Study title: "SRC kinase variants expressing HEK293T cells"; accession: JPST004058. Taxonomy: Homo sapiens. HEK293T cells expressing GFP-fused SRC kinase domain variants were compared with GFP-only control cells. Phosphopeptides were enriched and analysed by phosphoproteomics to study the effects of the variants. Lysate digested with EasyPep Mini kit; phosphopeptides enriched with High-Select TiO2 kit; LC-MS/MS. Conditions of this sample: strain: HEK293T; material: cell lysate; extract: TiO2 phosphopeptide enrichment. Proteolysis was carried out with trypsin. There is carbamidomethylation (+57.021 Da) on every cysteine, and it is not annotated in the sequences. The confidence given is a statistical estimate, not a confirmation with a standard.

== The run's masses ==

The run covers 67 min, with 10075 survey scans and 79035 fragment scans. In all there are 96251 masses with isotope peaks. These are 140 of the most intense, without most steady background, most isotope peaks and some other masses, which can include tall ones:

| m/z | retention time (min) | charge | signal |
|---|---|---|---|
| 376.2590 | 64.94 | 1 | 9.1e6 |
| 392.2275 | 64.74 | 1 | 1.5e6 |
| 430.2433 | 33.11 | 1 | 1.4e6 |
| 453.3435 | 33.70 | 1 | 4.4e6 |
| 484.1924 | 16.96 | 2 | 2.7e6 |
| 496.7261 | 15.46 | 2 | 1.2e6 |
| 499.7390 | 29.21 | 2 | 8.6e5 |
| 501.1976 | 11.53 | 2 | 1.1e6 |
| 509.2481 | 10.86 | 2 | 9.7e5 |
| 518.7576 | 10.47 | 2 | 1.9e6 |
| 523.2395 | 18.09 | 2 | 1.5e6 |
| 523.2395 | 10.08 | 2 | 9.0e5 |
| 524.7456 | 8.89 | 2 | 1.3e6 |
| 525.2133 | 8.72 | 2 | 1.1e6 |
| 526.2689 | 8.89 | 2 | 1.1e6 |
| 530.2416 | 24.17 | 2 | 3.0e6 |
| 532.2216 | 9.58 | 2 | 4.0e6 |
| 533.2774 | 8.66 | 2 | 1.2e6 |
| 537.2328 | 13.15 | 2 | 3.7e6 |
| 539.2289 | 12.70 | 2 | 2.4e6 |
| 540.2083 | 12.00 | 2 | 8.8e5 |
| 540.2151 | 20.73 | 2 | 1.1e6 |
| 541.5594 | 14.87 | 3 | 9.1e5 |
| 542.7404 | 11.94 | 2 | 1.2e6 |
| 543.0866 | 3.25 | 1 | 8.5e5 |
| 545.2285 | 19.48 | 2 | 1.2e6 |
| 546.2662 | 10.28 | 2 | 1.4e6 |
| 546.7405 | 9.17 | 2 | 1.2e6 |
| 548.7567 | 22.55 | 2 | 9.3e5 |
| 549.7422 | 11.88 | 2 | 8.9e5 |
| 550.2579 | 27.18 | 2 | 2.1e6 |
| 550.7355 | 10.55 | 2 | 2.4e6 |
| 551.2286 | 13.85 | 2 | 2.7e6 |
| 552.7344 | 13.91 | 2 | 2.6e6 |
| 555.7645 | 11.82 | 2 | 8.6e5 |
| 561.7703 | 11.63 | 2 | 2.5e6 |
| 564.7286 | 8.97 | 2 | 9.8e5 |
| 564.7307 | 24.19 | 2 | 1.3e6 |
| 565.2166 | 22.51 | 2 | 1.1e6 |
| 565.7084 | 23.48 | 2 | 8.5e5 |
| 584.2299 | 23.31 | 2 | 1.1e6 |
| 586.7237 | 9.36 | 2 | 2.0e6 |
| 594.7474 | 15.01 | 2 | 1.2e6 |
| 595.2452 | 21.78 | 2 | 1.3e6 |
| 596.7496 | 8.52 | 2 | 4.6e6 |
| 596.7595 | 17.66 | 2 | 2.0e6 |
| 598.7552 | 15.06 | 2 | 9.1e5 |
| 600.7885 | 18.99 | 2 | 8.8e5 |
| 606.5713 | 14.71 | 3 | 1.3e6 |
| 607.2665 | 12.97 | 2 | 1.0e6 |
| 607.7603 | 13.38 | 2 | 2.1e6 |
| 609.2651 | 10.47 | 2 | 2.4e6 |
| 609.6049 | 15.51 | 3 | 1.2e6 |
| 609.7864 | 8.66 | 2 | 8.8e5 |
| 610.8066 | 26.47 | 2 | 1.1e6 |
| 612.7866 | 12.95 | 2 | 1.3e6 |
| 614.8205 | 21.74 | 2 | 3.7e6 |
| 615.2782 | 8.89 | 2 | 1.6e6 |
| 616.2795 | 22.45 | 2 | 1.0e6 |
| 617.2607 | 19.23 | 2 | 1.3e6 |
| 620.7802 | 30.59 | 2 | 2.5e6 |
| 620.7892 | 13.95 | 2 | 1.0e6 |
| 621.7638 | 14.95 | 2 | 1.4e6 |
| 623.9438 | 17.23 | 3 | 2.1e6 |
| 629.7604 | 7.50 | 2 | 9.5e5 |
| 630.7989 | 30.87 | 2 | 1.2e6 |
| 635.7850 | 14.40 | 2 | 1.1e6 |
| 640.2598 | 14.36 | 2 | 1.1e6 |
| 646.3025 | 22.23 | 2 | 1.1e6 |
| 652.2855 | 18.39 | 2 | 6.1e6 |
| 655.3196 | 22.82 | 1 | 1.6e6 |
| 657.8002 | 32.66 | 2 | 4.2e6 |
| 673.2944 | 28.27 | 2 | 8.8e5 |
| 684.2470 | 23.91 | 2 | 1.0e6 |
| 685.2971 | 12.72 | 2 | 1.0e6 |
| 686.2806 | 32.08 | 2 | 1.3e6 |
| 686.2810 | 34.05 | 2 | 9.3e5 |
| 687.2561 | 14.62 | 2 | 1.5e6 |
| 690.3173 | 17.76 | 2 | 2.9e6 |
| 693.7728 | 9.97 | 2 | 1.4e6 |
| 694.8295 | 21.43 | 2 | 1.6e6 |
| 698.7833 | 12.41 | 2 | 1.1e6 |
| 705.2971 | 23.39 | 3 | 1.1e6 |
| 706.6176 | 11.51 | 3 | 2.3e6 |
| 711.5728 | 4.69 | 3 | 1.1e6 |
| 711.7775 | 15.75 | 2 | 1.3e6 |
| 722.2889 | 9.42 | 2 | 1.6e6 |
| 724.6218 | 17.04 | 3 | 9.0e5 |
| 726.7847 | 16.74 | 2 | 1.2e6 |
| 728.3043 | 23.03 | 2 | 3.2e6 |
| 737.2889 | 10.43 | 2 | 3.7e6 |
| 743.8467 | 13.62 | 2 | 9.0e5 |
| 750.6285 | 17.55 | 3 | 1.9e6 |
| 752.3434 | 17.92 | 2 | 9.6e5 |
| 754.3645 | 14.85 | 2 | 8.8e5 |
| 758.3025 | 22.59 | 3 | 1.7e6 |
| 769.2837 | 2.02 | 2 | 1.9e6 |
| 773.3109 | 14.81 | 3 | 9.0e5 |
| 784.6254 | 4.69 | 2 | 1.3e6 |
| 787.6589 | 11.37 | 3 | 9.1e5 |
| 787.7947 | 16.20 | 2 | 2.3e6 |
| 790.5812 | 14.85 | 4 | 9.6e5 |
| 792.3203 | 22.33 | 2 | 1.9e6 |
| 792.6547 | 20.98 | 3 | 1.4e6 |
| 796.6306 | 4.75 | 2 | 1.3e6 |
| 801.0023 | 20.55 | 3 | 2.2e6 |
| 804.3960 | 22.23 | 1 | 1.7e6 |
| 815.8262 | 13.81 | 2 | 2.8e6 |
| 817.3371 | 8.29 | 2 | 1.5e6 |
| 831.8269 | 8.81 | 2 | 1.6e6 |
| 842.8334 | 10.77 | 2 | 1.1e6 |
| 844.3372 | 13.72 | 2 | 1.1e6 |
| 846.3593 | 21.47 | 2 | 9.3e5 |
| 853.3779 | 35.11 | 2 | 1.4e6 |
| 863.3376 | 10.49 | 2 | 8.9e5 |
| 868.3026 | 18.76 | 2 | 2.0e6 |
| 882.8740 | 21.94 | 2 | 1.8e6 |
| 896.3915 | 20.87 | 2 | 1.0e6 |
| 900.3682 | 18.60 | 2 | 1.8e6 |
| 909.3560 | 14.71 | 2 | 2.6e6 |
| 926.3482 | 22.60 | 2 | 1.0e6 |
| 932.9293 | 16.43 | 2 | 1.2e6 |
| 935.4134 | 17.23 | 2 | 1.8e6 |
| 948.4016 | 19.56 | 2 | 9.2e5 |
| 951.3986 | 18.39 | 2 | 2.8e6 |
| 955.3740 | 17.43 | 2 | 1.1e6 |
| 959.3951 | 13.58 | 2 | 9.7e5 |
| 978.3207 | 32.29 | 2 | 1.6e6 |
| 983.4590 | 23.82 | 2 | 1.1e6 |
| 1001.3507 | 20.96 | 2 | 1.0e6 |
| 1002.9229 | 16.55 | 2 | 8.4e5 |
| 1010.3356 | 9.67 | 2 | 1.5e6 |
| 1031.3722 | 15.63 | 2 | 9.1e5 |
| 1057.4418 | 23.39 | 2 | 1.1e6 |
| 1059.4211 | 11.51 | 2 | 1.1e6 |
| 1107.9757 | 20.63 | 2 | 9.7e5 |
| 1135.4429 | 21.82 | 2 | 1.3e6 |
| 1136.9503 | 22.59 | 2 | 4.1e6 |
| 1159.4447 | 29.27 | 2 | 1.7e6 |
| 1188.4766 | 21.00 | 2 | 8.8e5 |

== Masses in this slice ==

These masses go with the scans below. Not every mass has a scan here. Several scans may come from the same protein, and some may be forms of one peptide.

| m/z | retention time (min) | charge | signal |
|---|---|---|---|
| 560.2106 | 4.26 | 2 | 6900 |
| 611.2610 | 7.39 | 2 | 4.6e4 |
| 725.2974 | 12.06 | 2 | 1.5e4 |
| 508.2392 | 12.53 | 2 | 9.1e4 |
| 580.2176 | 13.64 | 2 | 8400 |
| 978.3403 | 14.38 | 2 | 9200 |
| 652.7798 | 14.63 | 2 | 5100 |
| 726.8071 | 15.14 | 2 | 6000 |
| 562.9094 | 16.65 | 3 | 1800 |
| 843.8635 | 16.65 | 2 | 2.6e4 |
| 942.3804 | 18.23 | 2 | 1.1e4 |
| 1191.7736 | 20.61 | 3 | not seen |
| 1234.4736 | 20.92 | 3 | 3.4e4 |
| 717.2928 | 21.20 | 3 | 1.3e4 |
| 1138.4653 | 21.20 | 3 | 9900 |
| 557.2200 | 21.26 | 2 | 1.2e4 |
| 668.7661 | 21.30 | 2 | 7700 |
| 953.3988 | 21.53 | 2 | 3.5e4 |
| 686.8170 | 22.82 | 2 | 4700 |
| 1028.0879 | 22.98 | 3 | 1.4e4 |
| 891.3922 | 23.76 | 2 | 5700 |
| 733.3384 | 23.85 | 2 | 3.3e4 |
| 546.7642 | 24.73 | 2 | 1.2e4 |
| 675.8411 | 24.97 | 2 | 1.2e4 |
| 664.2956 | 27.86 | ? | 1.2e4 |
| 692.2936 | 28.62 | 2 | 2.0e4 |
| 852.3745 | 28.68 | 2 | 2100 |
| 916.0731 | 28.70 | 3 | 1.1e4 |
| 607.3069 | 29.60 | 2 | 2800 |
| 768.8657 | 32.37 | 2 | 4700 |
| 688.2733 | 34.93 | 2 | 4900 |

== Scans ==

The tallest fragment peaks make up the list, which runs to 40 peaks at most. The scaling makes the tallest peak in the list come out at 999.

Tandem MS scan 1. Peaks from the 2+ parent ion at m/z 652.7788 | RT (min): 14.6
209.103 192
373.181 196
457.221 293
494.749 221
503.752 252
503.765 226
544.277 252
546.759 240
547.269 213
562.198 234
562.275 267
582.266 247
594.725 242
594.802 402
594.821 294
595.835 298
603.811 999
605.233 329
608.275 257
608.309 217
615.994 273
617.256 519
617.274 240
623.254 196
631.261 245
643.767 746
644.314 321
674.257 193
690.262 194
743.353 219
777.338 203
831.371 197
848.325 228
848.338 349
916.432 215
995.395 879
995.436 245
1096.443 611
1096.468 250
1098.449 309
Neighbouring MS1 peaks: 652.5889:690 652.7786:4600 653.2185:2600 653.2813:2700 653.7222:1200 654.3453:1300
Fragment assignments: y4 562.198; y5 690.262; y7 848.325; y8 995.395; y9 1096.443; y10++ 617.256; b2 209.103; b4 457.221; b7 743.353; precursor-H2O++ 643.767
ID: AHTFSAQSGY[+79.9663]R
Certainty: near certain

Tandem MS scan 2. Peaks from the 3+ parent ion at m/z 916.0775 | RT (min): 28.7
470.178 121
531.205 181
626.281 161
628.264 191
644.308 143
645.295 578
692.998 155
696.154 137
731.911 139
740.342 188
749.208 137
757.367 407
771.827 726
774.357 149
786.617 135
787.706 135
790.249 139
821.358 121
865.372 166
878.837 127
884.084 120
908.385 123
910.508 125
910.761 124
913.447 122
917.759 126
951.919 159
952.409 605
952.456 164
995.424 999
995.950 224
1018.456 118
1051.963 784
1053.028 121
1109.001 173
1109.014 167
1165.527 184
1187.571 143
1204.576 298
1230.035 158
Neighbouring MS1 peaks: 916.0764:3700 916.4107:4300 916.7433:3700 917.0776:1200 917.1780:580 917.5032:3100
Fragment assignments: y14++ 771.827; y15++ 821.358; y17++ 908.385; y18++ 951.919; y19++ 995.424; y20++ 1051.963; y22++ 1165.527; y23++ 1230.035; b5 531.205; b7 757.367; b10 1018.456; b12 1204.576; b6-H2O 626.281; b7-NH3 740.342
ID: ASEENLLSSSSVPSADRDSS[+79.9663]PTTNSK
Certainty: toss-up
Close rivals: ASEENLLSSSSVPSADRDS[+79.9663]SPTTNSK (long shot); ASEENLLSSSSVPSADRDSSPTTNS[+79.9663]K (long shot); ASEENLLSSSSVPS[+79.9663]ADRDSSPTTNSK (long shot)
The doubt is over which residue is modified.

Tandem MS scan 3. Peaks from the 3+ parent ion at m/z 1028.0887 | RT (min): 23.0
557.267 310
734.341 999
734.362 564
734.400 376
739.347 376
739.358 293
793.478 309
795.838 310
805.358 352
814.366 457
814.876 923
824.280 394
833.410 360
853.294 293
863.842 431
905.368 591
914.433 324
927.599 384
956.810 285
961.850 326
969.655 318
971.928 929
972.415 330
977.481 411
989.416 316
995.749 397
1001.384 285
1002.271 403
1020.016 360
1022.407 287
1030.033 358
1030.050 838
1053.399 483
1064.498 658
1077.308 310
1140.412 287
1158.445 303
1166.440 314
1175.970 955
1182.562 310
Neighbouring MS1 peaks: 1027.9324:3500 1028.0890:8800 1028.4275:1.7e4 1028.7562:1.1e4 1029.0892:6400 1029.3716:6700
Fragment assignments: y8 734.341; y9 833.410; y11 977.481; y12 1064.498; y20++ 971.928; b7 853.294; b10 1140.412; b19++ 1053.399; b18-NH3++ 1001.384; b22-NH3++ 1166.440; precursor-NH3+++ 1022.407
ID: EDKS[+79.9663]PSEESAPTTS[+79.9663]PESVSGSVPSSGSSGR
Certainty: long shot
Close rivals: EDKS[+79.9663]PSEESAPTTSPES[+79.9663]VSGSVPSSGSSGR (long shot); EDKSPS[+79.9663]EESAPTTS[+79.9663]PESVSGSVPSSGSSGR (long shot)
The doubt is over which residue is modified.

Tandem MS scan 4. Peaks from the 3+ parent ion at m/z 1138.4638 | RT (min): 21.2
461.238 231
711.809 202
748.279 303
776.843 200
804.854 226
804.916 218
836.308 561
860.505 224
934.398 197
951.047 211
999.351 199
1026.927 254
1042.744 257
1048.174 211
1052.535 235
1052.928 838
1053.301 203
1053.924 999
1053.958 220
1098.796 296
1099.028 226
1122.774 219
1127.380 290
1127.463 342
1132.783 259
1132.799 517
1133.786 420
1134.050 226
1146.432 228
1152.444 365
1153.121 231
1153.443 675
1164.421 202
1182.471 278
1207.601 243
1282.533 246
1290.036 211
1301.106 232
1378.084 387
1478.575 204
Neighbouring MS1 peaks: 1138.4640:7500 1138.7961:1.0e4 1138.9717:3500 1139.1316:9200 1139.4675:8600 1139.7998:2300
Fragment assignments: y4 461.238; y9 934.398; y14++ 711.809; y16++ 804.854; y24++ 1290.036; b9 748.279; y20-H2O++ 1052.928; y22-NH3++ 1182.471; precursor-NH3+++ 1132.783
ID: EGGGDSSASSPTEEEQEQGEIGACSDEGTAQEGK
Certainty: toss-up

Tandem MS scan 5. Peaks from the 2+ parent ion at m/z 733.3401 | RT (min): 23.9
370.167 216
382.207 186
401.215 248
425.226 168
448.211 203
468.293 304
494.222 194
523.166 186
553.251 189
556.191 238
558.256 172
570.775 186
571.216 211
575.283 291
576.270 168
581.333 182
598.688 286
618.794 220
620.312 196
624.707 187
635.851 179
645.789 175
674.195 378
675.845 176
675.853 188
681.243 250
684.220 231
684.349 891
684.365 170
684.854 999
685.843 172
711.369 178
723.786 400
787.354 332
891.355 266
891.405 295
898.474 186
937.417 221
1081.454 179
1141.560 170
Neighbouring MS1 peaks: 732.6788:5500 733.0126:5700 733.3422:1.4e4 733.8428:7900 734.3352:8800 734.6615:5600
Fragment assignments: y4 468.293; y9 937.417; y13-NH3++ 645.789; precursor-H3PO4++ 684.349; precursor-H3PO4++ 13C 684.854
ID: SAGEALGSSGT[+79.9663]PPVR
Certainty: long shot
Close rivals: SAGEALGS[+79.9663]SGTPPVR (long shot); SAGEALGSS[+79.9663]GTPPVR (long shot); RLEIS[+79.9663]PDSSPER (long shot)

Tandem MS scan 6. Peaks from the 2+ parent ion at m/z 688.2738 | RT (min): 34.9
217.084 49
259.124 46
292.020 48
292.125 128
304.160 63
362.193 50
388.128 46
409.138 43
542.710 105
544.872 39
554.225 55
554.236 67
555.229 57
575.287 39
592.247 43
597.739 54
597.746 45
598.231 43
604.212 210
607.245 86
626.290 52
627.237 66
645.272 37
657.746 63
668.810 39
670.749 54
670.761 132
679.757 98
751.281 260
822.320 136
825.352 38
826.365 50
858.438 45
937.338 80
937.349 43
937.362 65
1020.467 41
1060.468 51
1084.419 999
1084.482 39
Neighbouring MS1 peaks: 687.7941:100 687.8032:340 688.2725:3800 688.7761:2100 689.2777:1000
Fragment assignments: y2 304.160; y4 604.212; y5 751.281; y6 822.320; y7 937.349; y8 1084.419; y8++ 542.710; b2 292.125; b4 554.225; y9-H2O++ 597.739; y9-NH3++ 598.231; b5-H2O 607.245; precursor-NH3++ 679.757
ID: YQFDAFY[+79.9663]GER
Certainty: near certain

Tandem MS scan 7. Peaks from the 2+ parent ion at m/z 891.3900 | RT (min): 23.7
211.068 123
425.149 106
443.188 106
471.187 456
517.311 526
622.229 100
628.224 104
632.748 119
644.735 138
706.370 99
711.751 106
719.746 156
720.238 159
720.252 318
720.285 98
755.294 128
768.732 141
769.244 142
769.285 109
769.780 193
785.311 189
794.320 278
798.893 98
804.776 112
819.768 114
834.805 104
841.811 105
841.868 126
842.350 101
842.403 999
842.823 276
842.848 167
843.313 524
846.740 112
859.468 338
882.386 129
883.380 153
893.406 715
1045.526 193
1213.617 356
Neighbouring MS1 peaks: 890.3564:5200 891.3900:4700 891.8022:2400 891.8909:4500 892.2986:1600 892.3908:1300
Fragment assignments: y4 517.311; y8 859.468; y10 1045.526; y12 1213.617; y17-H2O++ 798.893; b6-H3PO4 471.187; precursor-H3PO4++ 842.403; precursor-H2O++ 882.386
ID: S[+79.9663]ADGSAPAGEGEGVTLQR
Certainty: toss-up
Close rivals: SADGS[+79.9663]APAGEGEGVTLQR (long shot)
The doubt is over which residue is modified.

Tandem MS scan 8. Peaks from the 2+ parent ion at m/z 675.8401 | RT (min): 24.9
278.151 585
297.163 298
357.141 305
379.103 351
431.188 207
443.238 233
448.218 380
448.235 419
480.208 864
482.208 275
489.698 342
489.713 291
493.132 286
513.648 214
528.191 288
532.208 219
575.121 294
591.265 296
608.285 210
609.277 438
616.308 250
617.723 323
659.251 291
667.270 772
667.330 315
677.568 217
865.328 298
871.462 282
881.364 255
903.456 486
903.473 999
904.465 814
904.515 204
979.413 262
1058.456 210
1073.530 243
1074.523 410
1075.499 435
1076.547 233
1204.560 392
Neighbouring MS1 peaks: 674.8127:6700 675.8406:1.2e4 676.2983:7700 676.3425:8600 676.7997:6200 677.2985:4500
Fragment assignments: y2 278.151; y4 480.208; y8 903.456; y10 1075.499; b4 448.218; b8 871.462; b10 1073.530; b11 1204.560; y10-NH3 1058.456; b4-NH3 431.188; precursor-NH3++ 667.330
ID: KFGDPVVQSDMK
Certainty: very likely

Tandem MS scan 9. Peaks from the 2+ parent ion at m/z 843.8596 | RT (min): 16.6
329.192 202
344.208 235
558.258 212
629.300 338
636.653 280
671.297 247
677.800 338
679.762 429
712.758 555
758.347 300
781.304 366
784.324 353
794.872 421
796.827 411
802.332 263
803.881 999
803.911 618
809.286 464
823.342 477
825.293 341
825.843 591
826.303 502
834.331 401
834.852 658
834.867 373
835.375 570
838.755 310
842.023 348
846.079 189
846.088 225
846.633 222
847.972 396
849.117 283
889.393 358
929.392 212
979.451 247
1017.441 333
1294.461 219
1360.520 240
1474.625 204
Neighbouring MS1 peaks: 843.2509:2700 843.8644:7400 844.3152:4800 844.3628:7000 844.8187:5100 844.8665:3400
Fragment assignments: y3 329.192; y5 671.297; y7 929.392; b6 558.258; b7 629.300; b8 758.347; b12++ 679.762; precursor-H3PO4++ 794.872; precursor-H2O++ 834.852
ID: GRGTGEAEEEY[+79.9663]VGPR
Certainty: very likely

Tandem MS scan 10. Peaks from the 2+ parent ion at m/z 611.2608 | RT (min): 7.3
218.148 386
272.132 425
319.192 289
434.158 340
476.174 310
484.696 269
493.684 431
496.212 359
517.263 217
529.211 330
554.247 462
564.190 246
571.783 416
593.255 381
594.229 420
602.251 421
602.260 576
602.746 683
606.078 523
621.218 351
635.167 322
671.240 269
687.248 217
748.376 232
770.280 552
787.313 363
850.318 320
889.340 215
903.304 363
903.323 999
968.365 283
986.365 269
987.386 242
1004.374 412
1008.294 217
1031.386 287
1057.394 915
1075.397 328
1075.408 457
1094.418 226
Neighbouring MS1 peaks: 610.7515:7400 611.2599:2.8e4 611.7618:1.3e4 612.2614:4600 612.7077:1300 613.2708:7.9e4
Fragment assignments: y2 218.148; y3 319.192; b2 272.132; b5 687.248; b7 903.323; b8 1004.374; b9 1075.408; y5-H2O 517.263; b6-H2O 770.280; b8-H2O 986.365; b8-H2O++ 493.684; b9-H2O 1057.394; b9-H2O++ 529.211; precursor-H2O++ 602.260; precursor-NH3++ 602.746
ID: DRY[+79.9663]ATTDTAK
Certainty: near certain

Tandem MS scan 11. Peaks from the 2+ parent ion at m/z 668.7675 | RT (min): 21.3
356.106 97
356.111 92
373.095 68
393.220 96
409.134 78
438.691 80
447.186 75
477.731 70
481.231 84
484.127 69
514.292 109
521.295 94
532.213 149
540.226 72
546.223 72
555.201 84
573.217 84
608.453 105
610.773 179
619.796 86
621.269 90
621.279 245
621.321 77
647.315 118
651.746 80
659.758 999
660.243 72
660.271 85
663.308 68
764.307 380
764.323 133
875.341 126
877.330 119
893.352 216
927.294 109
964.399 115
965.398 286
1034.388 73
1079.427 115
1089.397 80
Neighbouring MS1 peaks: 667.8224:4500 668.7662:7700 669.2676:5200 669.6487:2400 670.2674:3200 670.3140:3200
Fragment assignments: y3 393.220; y5 764.307; y6 893.352; y6++ 447.186; y7 964.399; y8 1079.427; b5 573.217; y6-H2O 875.341; b3-NH3 356.111; b5-H2O 555.201; b7-NH3 927.294; precursor-H2O++ 659.758; precursor-NH3++ 660.243
ID: QEDAEY[+79.9663]QAFR
Certainty: near certain

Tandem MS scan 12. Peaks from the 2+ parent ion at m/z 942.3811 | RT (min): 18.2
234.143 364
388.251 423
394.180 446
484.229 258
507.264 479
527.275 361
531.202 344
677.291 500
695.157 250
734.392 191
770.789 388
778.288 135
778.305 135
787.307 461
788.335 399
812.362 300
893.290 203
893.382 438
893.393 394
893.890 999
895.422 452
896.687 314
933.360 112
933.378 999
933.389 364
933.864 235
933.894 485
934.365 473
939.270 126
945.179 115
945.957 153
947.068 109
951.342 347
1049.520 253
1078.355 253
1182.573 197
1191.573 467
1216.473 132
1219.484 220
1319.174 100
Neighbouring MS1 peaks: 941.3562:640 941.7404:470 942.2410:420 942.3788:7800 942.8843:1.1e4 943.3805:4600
Fragment assignments: y2 234.143; y3 394.180; y4 507.264; y6 734.392; y9 1049.520; y10 1216.473; y11++ 677.291; b5 531.202; precursor-H3PO4++ 893.393; precursor-H2O++ 933.378; precursor-NH3++ 933.864; precursor-NH3++ 13C 934.365
ID: EEQSGHS[+79.9663]GEEVQLCSK
Certainty: likely
Close rivals: EEQS[+79.9663]GHSGEEVQLCSK (long shot)
The doubt is over which residue is modified.

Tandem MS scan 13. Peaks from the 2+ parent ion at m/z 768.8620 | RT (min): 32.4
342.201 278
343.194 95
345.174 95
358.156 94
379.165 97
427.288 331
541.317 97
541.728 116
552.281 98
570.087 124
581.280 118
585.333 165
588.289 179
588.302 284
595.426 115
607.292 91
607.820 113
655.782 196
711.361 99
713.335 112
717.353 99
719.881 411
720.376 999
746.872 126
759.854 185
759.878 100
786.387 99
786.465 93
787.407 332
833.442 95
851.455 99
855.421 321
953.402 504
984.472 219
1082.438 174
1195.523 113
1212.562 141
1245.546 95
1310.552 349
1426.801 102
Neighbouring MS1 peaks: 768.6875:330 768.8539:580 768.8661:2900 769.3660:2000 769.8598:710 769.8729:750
Fragment assignments: y5 588.302; y8 953.402; y9 1082.438; y9++ 541.728; y10 1195.523; y11 1310.552; y11++ 655.782; b3 342.201; y3-NH3 345.174; y8-H3PO4 855.421; y9-H3PO4 984.472; y11-H3PO4 1212.562; b8-H3PO4 851.455; precursor-H3PO4++ 719.881; precursor-H2O++ 759.854
ID: LIDLESPT[+79.9663]PESQK
Certainty: likely
Close rivals: LIDLES[+79.9663]PTPESQK (long shot)
The doubt is over which residue is modified.

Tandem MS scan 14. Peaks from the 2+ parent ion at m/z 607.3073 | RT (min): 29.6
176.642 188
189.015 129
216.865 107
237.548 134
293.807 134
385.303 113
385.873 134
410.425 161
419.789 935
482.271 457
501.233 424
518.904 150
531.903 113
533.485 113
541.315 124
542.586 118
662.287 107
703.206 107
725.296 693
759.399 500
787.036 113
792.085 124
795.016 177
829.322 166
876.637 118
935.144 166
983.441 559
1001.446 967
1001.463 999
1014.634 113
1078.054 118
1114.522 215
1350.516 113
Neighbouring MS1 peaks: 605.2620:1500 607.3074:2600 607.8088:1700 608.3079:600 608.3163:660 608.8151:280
Fragment assignments: y4 482.271; y5 725.296; y7 1001.446; y7++ 501.233; y8 1114.522; y7-H2O 983.441
ID: VLYLY[+79.9663]PTHK
Certainty: very likely

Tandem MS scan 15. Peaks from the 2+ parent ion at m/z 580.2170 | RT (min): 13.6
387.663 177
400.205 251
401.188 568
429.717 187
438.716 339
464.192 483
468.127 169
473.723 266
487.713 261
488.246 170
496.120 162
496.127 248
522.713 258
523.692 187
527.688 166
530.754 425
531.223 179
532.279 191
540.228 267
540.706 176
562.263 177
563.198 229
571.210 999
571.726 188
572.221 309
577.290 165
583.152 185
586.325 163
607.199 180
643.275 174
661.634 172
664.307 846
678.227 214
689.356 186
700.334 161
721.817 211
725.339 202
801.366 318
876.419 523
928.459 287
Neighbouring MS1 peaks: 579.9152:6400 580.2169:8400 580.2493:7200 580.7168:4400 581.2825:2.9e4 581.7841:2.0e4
Fragment assignments: y3 464.192; y5 664.307; y6 801.366; y6++ 401.188; b3 496.120; b4 583.152; b5-H2O 678.227; a3 468.127; precursor-H3PO4++ 531.223; precursor-H2O++ 571.210
ID: DY[+79.9663]HSLCER
Certainty: near certain

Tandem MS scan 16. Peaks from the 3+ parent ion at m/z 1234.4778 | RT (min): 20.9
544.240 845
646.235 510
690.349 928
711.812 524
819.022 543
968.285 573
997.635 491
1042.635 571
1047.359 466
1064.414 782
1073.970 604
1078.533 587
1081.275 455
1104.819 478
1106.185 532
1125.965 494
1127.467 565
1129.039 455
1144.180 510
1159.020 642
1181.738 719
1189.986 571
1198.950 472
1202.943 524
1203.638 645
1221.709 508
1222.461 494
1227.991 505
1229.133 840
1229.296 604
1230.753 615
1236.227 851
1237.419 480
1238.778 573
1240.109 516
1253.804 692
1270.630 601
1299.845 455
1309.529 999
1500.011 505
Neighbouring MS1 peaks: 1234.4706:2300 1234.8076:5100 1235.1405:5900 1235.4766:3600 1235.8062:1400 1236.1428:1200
Fragment assignments: y7 690.349; y13 1309.529; y14++ 711.812; b6 544.240; b19++ 1047.359
ID: KEGGGDSSAS[+79.9663]S[+79.9663]PTEEEQEQGEIGACSDEGTAQEGK
Certainty: long shot
Close rivals: KEGGGDSS[+79.9663]ASS[+79.9663]PTEEEQEQGEIGACSDEGTAQEGK (long shot); KEGGGDS[+79.9663]SASS[+79.9663]PTEEEQEQGEIGACSDEGTAQEGK (long shot)
The doubt is over which residue is modified.

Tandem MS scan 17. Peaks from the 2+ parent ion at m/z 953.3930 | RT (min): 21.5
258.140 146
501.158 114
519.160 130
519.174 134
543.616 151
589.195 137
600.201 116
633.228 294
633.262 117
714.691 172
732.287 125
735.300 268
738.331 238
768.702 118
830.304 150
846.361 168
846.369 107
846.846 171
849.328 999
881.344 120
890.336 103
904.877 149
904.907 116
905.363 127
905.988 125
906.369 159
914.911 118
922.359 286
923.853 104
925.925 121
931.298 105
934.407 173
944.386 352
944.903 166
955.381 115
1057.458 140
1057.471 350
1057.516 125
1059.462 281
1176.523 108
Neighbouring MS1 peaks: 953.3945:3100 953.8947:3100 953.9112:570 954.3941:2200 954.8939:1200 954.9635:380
Fragment assignments: y4 633.228; y5 732.287; y8 1057.458; b6 519.174; b9 849.328; b11 1059.462; y2-H2O 258.140; y6-NH3 830.304; b6-H2O 501.158; precursor-H2O++ 944.386
ID: GGSDDSSKDPIDVNY[+79.9663]EK
Certainty: very likely

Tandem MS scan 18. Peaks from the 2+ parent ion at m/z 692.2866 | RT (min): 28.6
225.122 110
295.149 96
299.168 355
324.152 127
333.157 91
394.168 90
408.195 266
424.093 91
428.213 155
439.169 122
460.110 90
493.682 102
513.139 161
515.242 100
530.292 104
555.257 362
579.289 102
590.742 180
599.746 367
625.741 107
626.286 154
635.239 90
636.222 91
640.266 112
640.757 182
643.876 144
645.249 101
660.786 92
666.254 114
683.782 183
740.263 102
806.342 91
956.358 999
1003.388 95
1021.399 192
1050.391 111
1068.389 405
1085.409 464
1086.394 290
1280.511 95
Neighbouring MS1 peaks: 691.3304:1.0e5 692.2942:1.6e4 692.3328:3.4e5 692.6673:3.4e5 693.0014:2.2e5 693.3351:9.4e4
Fragment assignments: y3 408.195; y4 555.257; y5 626.286; y7 956.358; y8 1085.409; y9++ 599.746; b3 299.168; b4 428.213; b5 515.242; y8-CH4SO 1021.399; y8-NH3 1068.389; y9-H2O++ 590.742; b6-H2O 740.263; precursor-NH3++ 683.782; internal AFN 333.157; internal ESY[+79.9663] 460.110
ID: NALESY[+79.9663]AFNM[+15.9949]K
Certainty: near certain

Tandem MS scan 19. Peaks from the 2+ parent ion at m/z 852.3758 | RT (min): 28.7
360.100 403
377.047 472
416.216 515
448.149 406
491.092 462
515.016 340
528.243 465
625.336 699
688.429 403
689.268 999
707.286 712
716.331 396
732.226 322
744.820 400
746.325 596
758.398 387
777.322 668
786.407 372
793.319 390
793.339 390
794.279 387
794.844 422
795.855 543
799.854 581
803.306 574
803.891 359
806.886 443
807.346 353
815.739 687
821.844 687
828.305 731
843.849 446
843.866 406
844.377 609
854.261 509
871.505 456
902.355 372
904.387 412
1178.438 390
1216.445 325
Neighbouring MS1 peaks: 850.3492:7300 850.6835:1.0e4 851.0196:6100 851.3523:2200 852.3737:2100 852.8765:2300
Fragment assignments: y6 758.398; b6 732.226; b13++ 799.854; precursor-NH3++ 843.866
ID: DSAY[+79.9663]QSITHYRPVS
Certainty: long shot
Close rivals: DSAYQS[+79.9663]ITHYRPVS (long shot); DS[+79.9663]AYQSITHYRPVS (long shot)
The doubt is over which residue is modified.

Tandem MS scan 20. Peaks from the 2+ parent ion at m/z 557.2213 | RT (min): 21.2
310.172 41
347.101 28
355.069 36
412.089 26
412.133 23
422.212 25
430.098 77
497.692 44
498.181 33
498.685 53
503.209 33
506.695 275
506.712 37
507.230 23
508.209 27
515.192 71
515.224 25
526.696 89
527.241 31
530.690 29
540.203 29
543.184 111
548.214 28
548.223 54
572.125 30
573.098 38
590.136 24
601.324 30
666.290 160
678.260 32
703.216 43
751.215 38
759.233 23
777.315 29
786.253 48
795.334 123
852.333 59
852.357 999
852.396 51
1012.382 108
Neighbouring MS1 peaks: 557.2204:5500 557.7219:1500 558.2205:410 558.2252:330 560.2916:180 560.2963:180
Fragment assignments: y2 310.172; y4 666.290; y5 795.334; y6 852.357; y7 1012.382; y7++ 506.695; y5-H2O 777.315; y7-H2O++ 497.692; y7-NH3++ 498.181; b6-H2O 786.253; precursor-H2O++ 548.214; internal CGE 347.101; internal GEY[+79.9663]-H2O 412.089; internal GEY[+79.9663] 430.098; internal GEY[+79.9663]I 543.184
ID: TCGEY[+79.9663]IYK
Certainty: very likely

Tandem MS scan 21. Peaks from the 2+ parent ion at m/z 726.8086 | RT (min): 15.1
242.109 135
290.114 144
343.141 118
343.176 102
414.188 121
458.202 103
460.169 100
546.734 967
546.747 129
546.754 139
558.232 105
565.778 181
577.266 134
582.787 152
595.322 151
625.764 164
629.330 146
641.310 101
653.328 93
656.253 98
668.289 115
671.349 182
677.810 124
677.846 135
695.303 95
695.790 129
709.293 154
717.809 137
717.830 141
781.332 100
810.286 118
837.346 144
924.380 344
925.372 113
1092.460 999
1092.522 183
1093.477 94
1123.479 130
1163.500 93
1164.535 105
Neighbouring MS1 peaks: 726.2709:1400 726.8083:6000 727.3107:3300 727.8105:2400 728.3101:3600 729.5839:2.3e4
Fragment assignments: y7 837.346; y8 924.380; y10 1092.460; y10++ 546.734; y11 1163.500; y12++ 625.764; b3 290.114; b5 458.202; b4-H2O 343.141; precursor-H3PO4++ 677.810; precursor-H2O++ 717.809
ID: MASAPASY[+79.9663]GSTTTK
Certainty: likely

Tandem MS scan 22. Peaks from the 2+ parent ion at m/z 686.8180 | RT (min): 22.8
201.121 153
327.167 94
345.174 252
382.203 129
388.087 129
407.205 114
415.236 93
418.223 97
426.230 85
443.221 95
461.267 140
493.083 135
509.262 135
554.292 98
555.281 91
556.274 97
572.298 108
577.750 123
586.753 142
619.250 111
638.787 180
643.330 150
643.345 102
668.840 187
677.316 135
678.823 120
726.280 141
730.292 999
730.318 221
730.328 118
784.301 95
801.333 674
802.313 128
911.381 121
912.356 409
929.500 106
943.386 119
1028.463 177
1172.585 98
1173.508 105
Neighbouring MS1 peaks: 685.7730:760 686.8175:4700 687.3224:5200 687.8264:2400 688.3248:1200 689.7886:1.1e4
Fragment assignments: y6 730.292; y7 801.333; y9 1028.463; y11++ 586.753; b2 201.121; b4 345.174; b6 572.298; b7 643.345; y7-NH3 784.301; y8-H2O 911.381; y8-NH3 912.356; y11-H2O++ 577.750; b4-H2O 327.167; b5-H2O 426.230; b6-H2O 554.292; b6-NH3 555.281; internal SY[+79.9663]G 388.087
ID: SLGSVQAPSY[+79.9663]GAR
Certainty: very likely

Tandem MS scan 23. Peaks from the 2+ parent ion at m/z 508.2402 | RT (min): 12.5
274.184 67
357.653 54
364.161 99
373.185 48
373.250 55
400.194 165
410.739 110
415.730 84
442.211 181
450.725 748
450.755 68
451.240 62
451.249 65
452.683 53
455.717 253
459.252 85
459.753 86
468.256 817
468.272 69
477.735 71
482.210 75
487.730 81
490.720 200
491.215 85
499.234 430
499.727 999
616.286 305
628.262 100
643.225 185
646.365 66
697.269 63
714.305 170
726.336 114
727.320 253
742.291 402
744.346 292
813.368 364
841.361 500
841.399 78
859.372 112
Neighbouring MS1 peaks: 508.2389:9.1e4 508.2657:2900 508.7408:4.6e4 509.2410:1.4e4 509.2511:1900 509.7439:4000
Fragment assignments: y2 274.184; y3 373.250; y4 616.286; y5 744.346; y6++ 450.725; b3 400.194; b4 643.225; b5 742.291; b6 841.361; y5-NH3 727.320; y5-NH3++ 364.161; y6-NH3++ 442.211; a6 813.368; precursor-H3PO4++ 459.252; precursor-H2O++ 499.234; precursor-NH3++ 499.727; precursor-H3PO4++ 13C 459.753
ID: DRQY[+79.9663]VVR
Certainty: near certain

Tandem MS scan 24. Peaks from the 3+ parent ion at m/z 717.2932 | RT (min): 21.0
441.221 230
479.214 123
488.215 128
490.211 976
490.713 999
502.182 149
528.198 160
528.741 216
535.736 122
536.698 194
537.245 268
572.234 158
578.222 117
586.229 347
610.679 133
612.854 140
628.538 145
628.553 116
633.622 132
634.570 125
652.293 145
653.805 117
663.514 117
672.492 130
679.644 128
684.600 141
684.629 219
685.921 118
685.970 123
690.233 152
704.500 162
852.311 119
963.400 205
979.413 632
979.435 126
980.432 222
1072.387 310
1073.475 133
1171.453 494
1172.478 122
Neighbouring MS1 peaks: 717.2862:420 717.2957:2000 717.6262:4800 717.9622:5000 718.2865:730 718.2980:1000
Fragment assignments: y9 979.413; y9++ 490.211; b9 1072.387; b9++ 536.698; b10 1171.453; b10++ 586.229; b4-H3PO4 441.221; b10-H3PO4 1073.475; b10-H3PO4++ 537.245; precursor-H3PO4+++ 684.629; y9++ 13C 490.713
ID: RSS[+79.9663]QPS[+79.9663]PTAVPASDS[+79.9663]PPTK
Certainty: long shot
Close rivals: RS[+79.9663]SQPS[+79.9663]PTAVPASDS[+79.9663]PPTK (long shot)
The doubt is over which residue is modified.

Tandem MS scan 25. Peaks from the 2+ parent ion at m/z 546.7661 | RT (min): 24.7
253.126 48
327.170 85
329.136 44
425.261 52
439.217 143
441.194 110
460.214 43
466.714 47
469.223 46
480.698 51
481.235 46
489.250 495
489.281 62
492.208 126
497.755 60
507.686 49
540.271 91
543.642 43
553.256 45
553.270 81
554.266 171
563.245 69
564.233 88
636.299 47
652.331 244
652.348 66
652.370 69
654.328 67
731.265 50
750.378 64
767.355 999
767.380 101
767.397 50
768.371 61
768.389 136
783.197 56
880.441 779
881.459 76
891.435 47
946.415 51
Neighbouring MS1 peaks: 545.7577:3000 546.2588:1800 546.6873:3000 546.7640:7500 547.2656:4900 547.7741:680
Fragment assignments: y3 439.217; y4 553.256; y5 652.331; y6 767.355; y7 880.441; y8++ 489.250; b4 441.194; b5 540.271; b8 946.415; b6-H2O 636.299; internal DVNY 492.208
ID: DPIDVNYEK
Certainty: near certain

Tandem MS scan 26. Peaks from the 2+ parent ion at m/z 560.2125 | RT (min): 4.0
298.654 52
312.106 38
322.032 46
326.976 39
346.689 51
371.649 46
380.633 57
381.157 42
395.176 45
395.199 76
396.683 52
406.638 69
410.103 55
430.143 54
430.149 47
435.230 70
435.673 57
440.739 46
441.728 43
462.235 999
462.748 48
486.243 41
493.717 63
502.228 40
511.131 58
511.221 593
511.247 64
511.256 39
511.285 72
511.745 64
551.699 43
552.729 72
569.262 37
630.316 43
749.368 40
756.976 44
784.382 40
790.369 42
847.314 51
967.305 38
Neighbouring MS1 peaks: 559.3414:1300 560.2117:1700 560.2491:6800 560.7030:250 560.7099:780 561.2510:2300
Fragment assignments: no assignments
ID: unknown

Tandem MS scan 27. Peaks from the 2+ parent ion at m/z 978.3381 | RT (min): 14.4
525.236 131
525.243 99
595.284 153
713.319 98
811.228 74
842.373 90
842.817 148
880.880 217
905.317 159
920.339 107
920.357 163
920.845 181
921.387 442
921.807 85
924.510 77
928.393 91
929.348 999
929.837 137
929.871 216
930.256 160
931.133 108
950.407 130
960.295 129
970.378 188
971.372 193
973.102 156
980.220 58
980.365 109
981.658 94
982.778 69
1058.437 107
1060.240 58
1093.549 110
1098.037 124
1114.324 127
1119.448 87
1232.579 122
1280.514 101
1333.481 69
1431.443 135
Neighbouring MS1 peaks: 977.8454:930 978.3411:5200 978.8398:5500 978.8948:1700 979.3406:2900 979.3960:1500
Fragment assignments: y9 1114.324; y12 1431.443; b6 525.243; b8 713.319; b9 842.373; b11 1058.437; y12-H3PO4 1333.481; precursor-H3PO4++ 929.348
ID: GGHSSVSTESESS[+79.9663]SFHS[+79.9663]S
Certainty: long shot
Close rivals: GGHSSVSTESES[+79.9663]SSFHS[+79.9663]S (long shot); GGHSSVSTESESSS[+79.9663]FHS[+79.9663]S (long shot)
The doubt is over which residue is modified.

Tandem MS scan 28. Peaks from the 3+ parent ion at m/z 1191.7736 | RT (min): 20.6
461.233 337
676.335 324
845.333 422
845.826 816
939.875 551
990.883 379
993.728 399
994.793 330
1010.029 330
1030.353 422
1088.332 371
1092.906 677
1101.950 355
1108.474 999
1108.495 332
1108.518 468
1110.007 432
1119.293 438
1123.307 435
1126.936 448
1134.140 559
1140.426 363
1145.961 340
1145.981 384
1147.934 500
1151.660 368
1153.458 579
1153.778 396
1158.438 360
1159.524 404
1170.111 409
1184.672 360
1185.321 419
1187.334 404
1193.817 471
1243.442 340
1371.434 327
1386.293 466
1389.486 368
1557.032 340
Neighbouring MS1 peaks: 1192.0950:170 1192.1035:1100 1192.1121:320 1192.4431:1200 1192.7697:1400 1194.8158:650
Fragment assignments: y4 461.233; y13 1389.486; y20++ 1101.950; b14 1371.434; y11-H2O 1243.442; y20-H2O++ 1092.906
ID: EGGGDSSASS[+79.9663]PTEEEQEQGEIGACS[+79.9663]DEGTAQEGK
Certainty: long shot
Close rivals: EGGGDSSAS[+79.9663]SPTEEEQEQGEIGACS[+79.9663]DEGTAQEGK (long shot); EGGGDSS[+79.9663]ASSPTEEEQEQGEIGACS[+79.9663]DEGTAQEGK (long shot)
The doubt is over which residue is modified.

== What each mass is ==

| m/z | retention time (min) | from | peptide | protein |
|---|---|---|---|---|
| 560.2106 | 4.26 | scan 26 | unassigned | - |
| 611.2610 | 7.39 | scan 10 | DRY[+79.9663]ATTDTAK | CWF19L2 |
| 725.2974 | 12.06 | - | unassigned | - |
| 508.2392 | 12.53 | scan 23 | DRQY[+79.9663]VVR | YJU2 |
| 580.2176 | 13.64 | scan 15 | DY[+79.9663]HSLCER | GRK6 (or a close relative) |
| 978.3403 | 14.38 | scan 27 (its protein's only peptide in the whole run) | GGHSSVSTESESS[+79.9663]SFHS[+79.9663]S (only a guess) | CXCR4, if the peptide is right (rests on one peptide) |
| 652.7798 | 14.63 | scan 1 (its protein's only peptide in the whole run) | AHTFSAQSGY[+79.9663]R | DCBLD1 (rests on one peptide) |
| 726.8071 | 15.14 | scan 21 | MASAPASY[+79.9663]GSTTTK (uncertain) | SCFD1, if the peptide is right |
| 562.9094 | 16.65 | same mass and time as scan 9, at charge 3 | GRGTGEAEEEY[+79.9663]VGPR | BYSL |
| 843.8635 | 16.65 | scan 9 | GRGTGEAEEEY[+79.9663]VGPR | BYSL |
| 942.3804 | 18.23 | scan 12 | EEQSGHS[+79.9663]GEEVQLCSK (site uncertain) | RPAP2 |
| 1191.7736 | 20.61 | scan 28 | EGGGDSSASS[+79.9663]PTEEEQEQGEIGACS[+79.9663]DEGTAQEGK (only a guess) | MARCKSL1, if the peptide is right |
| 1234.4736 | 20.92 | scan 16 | KEGGGDSSAS[+79.9663]S[+79.9663]PTEEEQEQGEIGACSDEGTAQEGK (only a guess) | MARCKSL1, if the peptide is right |
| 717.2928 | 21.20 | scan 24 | RSS[+79.9663]QPS[+79.9663]PTAVPASDS[+79.9663]PPTK (only a guess) | MAP7D1, if the peptide is right |
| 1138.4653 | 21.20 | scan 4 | EGGGDSSASSPTEEEQEQGEIGACSDEGTAQEGK (uncertain) | MARCKSL1, if the peptide is right |
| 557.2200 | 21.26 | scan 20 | TCGEY[+79.9663]IYK | YJU2 |
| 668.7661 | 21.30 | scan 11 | QEDAEY[+79.9663]QAFR | ZGPAT |
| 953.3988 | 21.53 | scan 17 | GGSDDSSKDPIDVNY[+79.9663]EK | PARP1 |
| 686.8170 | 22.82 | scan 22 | SLGSVQAPSY[+79.9663]GAR | KRT18 (or a close relative) |
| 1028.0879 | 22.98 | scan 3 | EDKS[+79.9663]PSEESAPTTS[+79.9663]PESVSGSVPSSGSSGR (only a guess) | RAD23A, if the peptide is right |
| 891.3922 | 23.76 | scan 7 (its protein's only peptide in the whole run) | S[+79.9663]ADGSAPAGEGEGVTLQR (only a guess) | SLC7A5, if the peptide is right (rests on one peptide) |
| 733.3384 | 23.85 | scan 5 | SAGEALGSSGT[+79.9663]PPVR (only a guess) | MRTFA, if the peptide is right |
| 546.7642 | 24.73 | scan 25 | DPIDVNYEK | PARP1 |
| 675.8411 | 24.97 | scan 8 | KFGDPVVQSDMK | HSPA1A |
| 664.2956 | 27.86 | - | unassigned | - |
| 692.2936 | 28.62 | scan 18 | NALESY[+79.9663]AFNM[+15.9949]K | HSPA1A (or a close relative) |
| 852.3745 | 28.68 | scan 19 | DSAY[+79.9663]QSITHYRPVS (only a guess) | EMD, if the peptide is right |
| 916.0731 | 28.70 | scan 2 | ASEENLLSSSSVPSADRDSS[+79.9663]PTTNSK (uncertain) | EIF4ENIF1, if the peptide is right |
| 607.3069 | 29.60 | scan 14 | VLYLY[+79.9663]PTHK | ZGPAT |
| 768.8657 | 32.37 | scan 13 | LIDLESPT[+79.9663]PESQK (site uncertain) | SIPA1L1 |
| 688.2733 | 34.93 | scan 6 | YQFDAFY[+79.9663]GER | KIF22 |

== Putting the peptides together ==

- Scans 8 and 18: 2 peptides of Heat shock 70 kDa protein 1A (HSPA1A, P0DMV8). These scans cover residues 77-88 and 540-550 of its 641 residues. 1 of the peptides could also come from a close relative.
- Scans 11 and 14: 2 peptides of Zinc finger CCCH-type with G patch domain-containing protein (ZGPAT, Q8N5A5). These scans cover residues 74-83 and 167-175 of its 531 residues.
- Scans 17 and 25: 2 peptides of Poly [ADP-ribose] polymerase 1 (PARP1, P09874). These scans cover residues 780-796 of its 1014 residues.
- Scans 20 and 23: 2 peptides of Splicing factor YJU2 (YJU2, Q9BW85). These scans cover residues 28-34 and 45-52 of its 323 residues.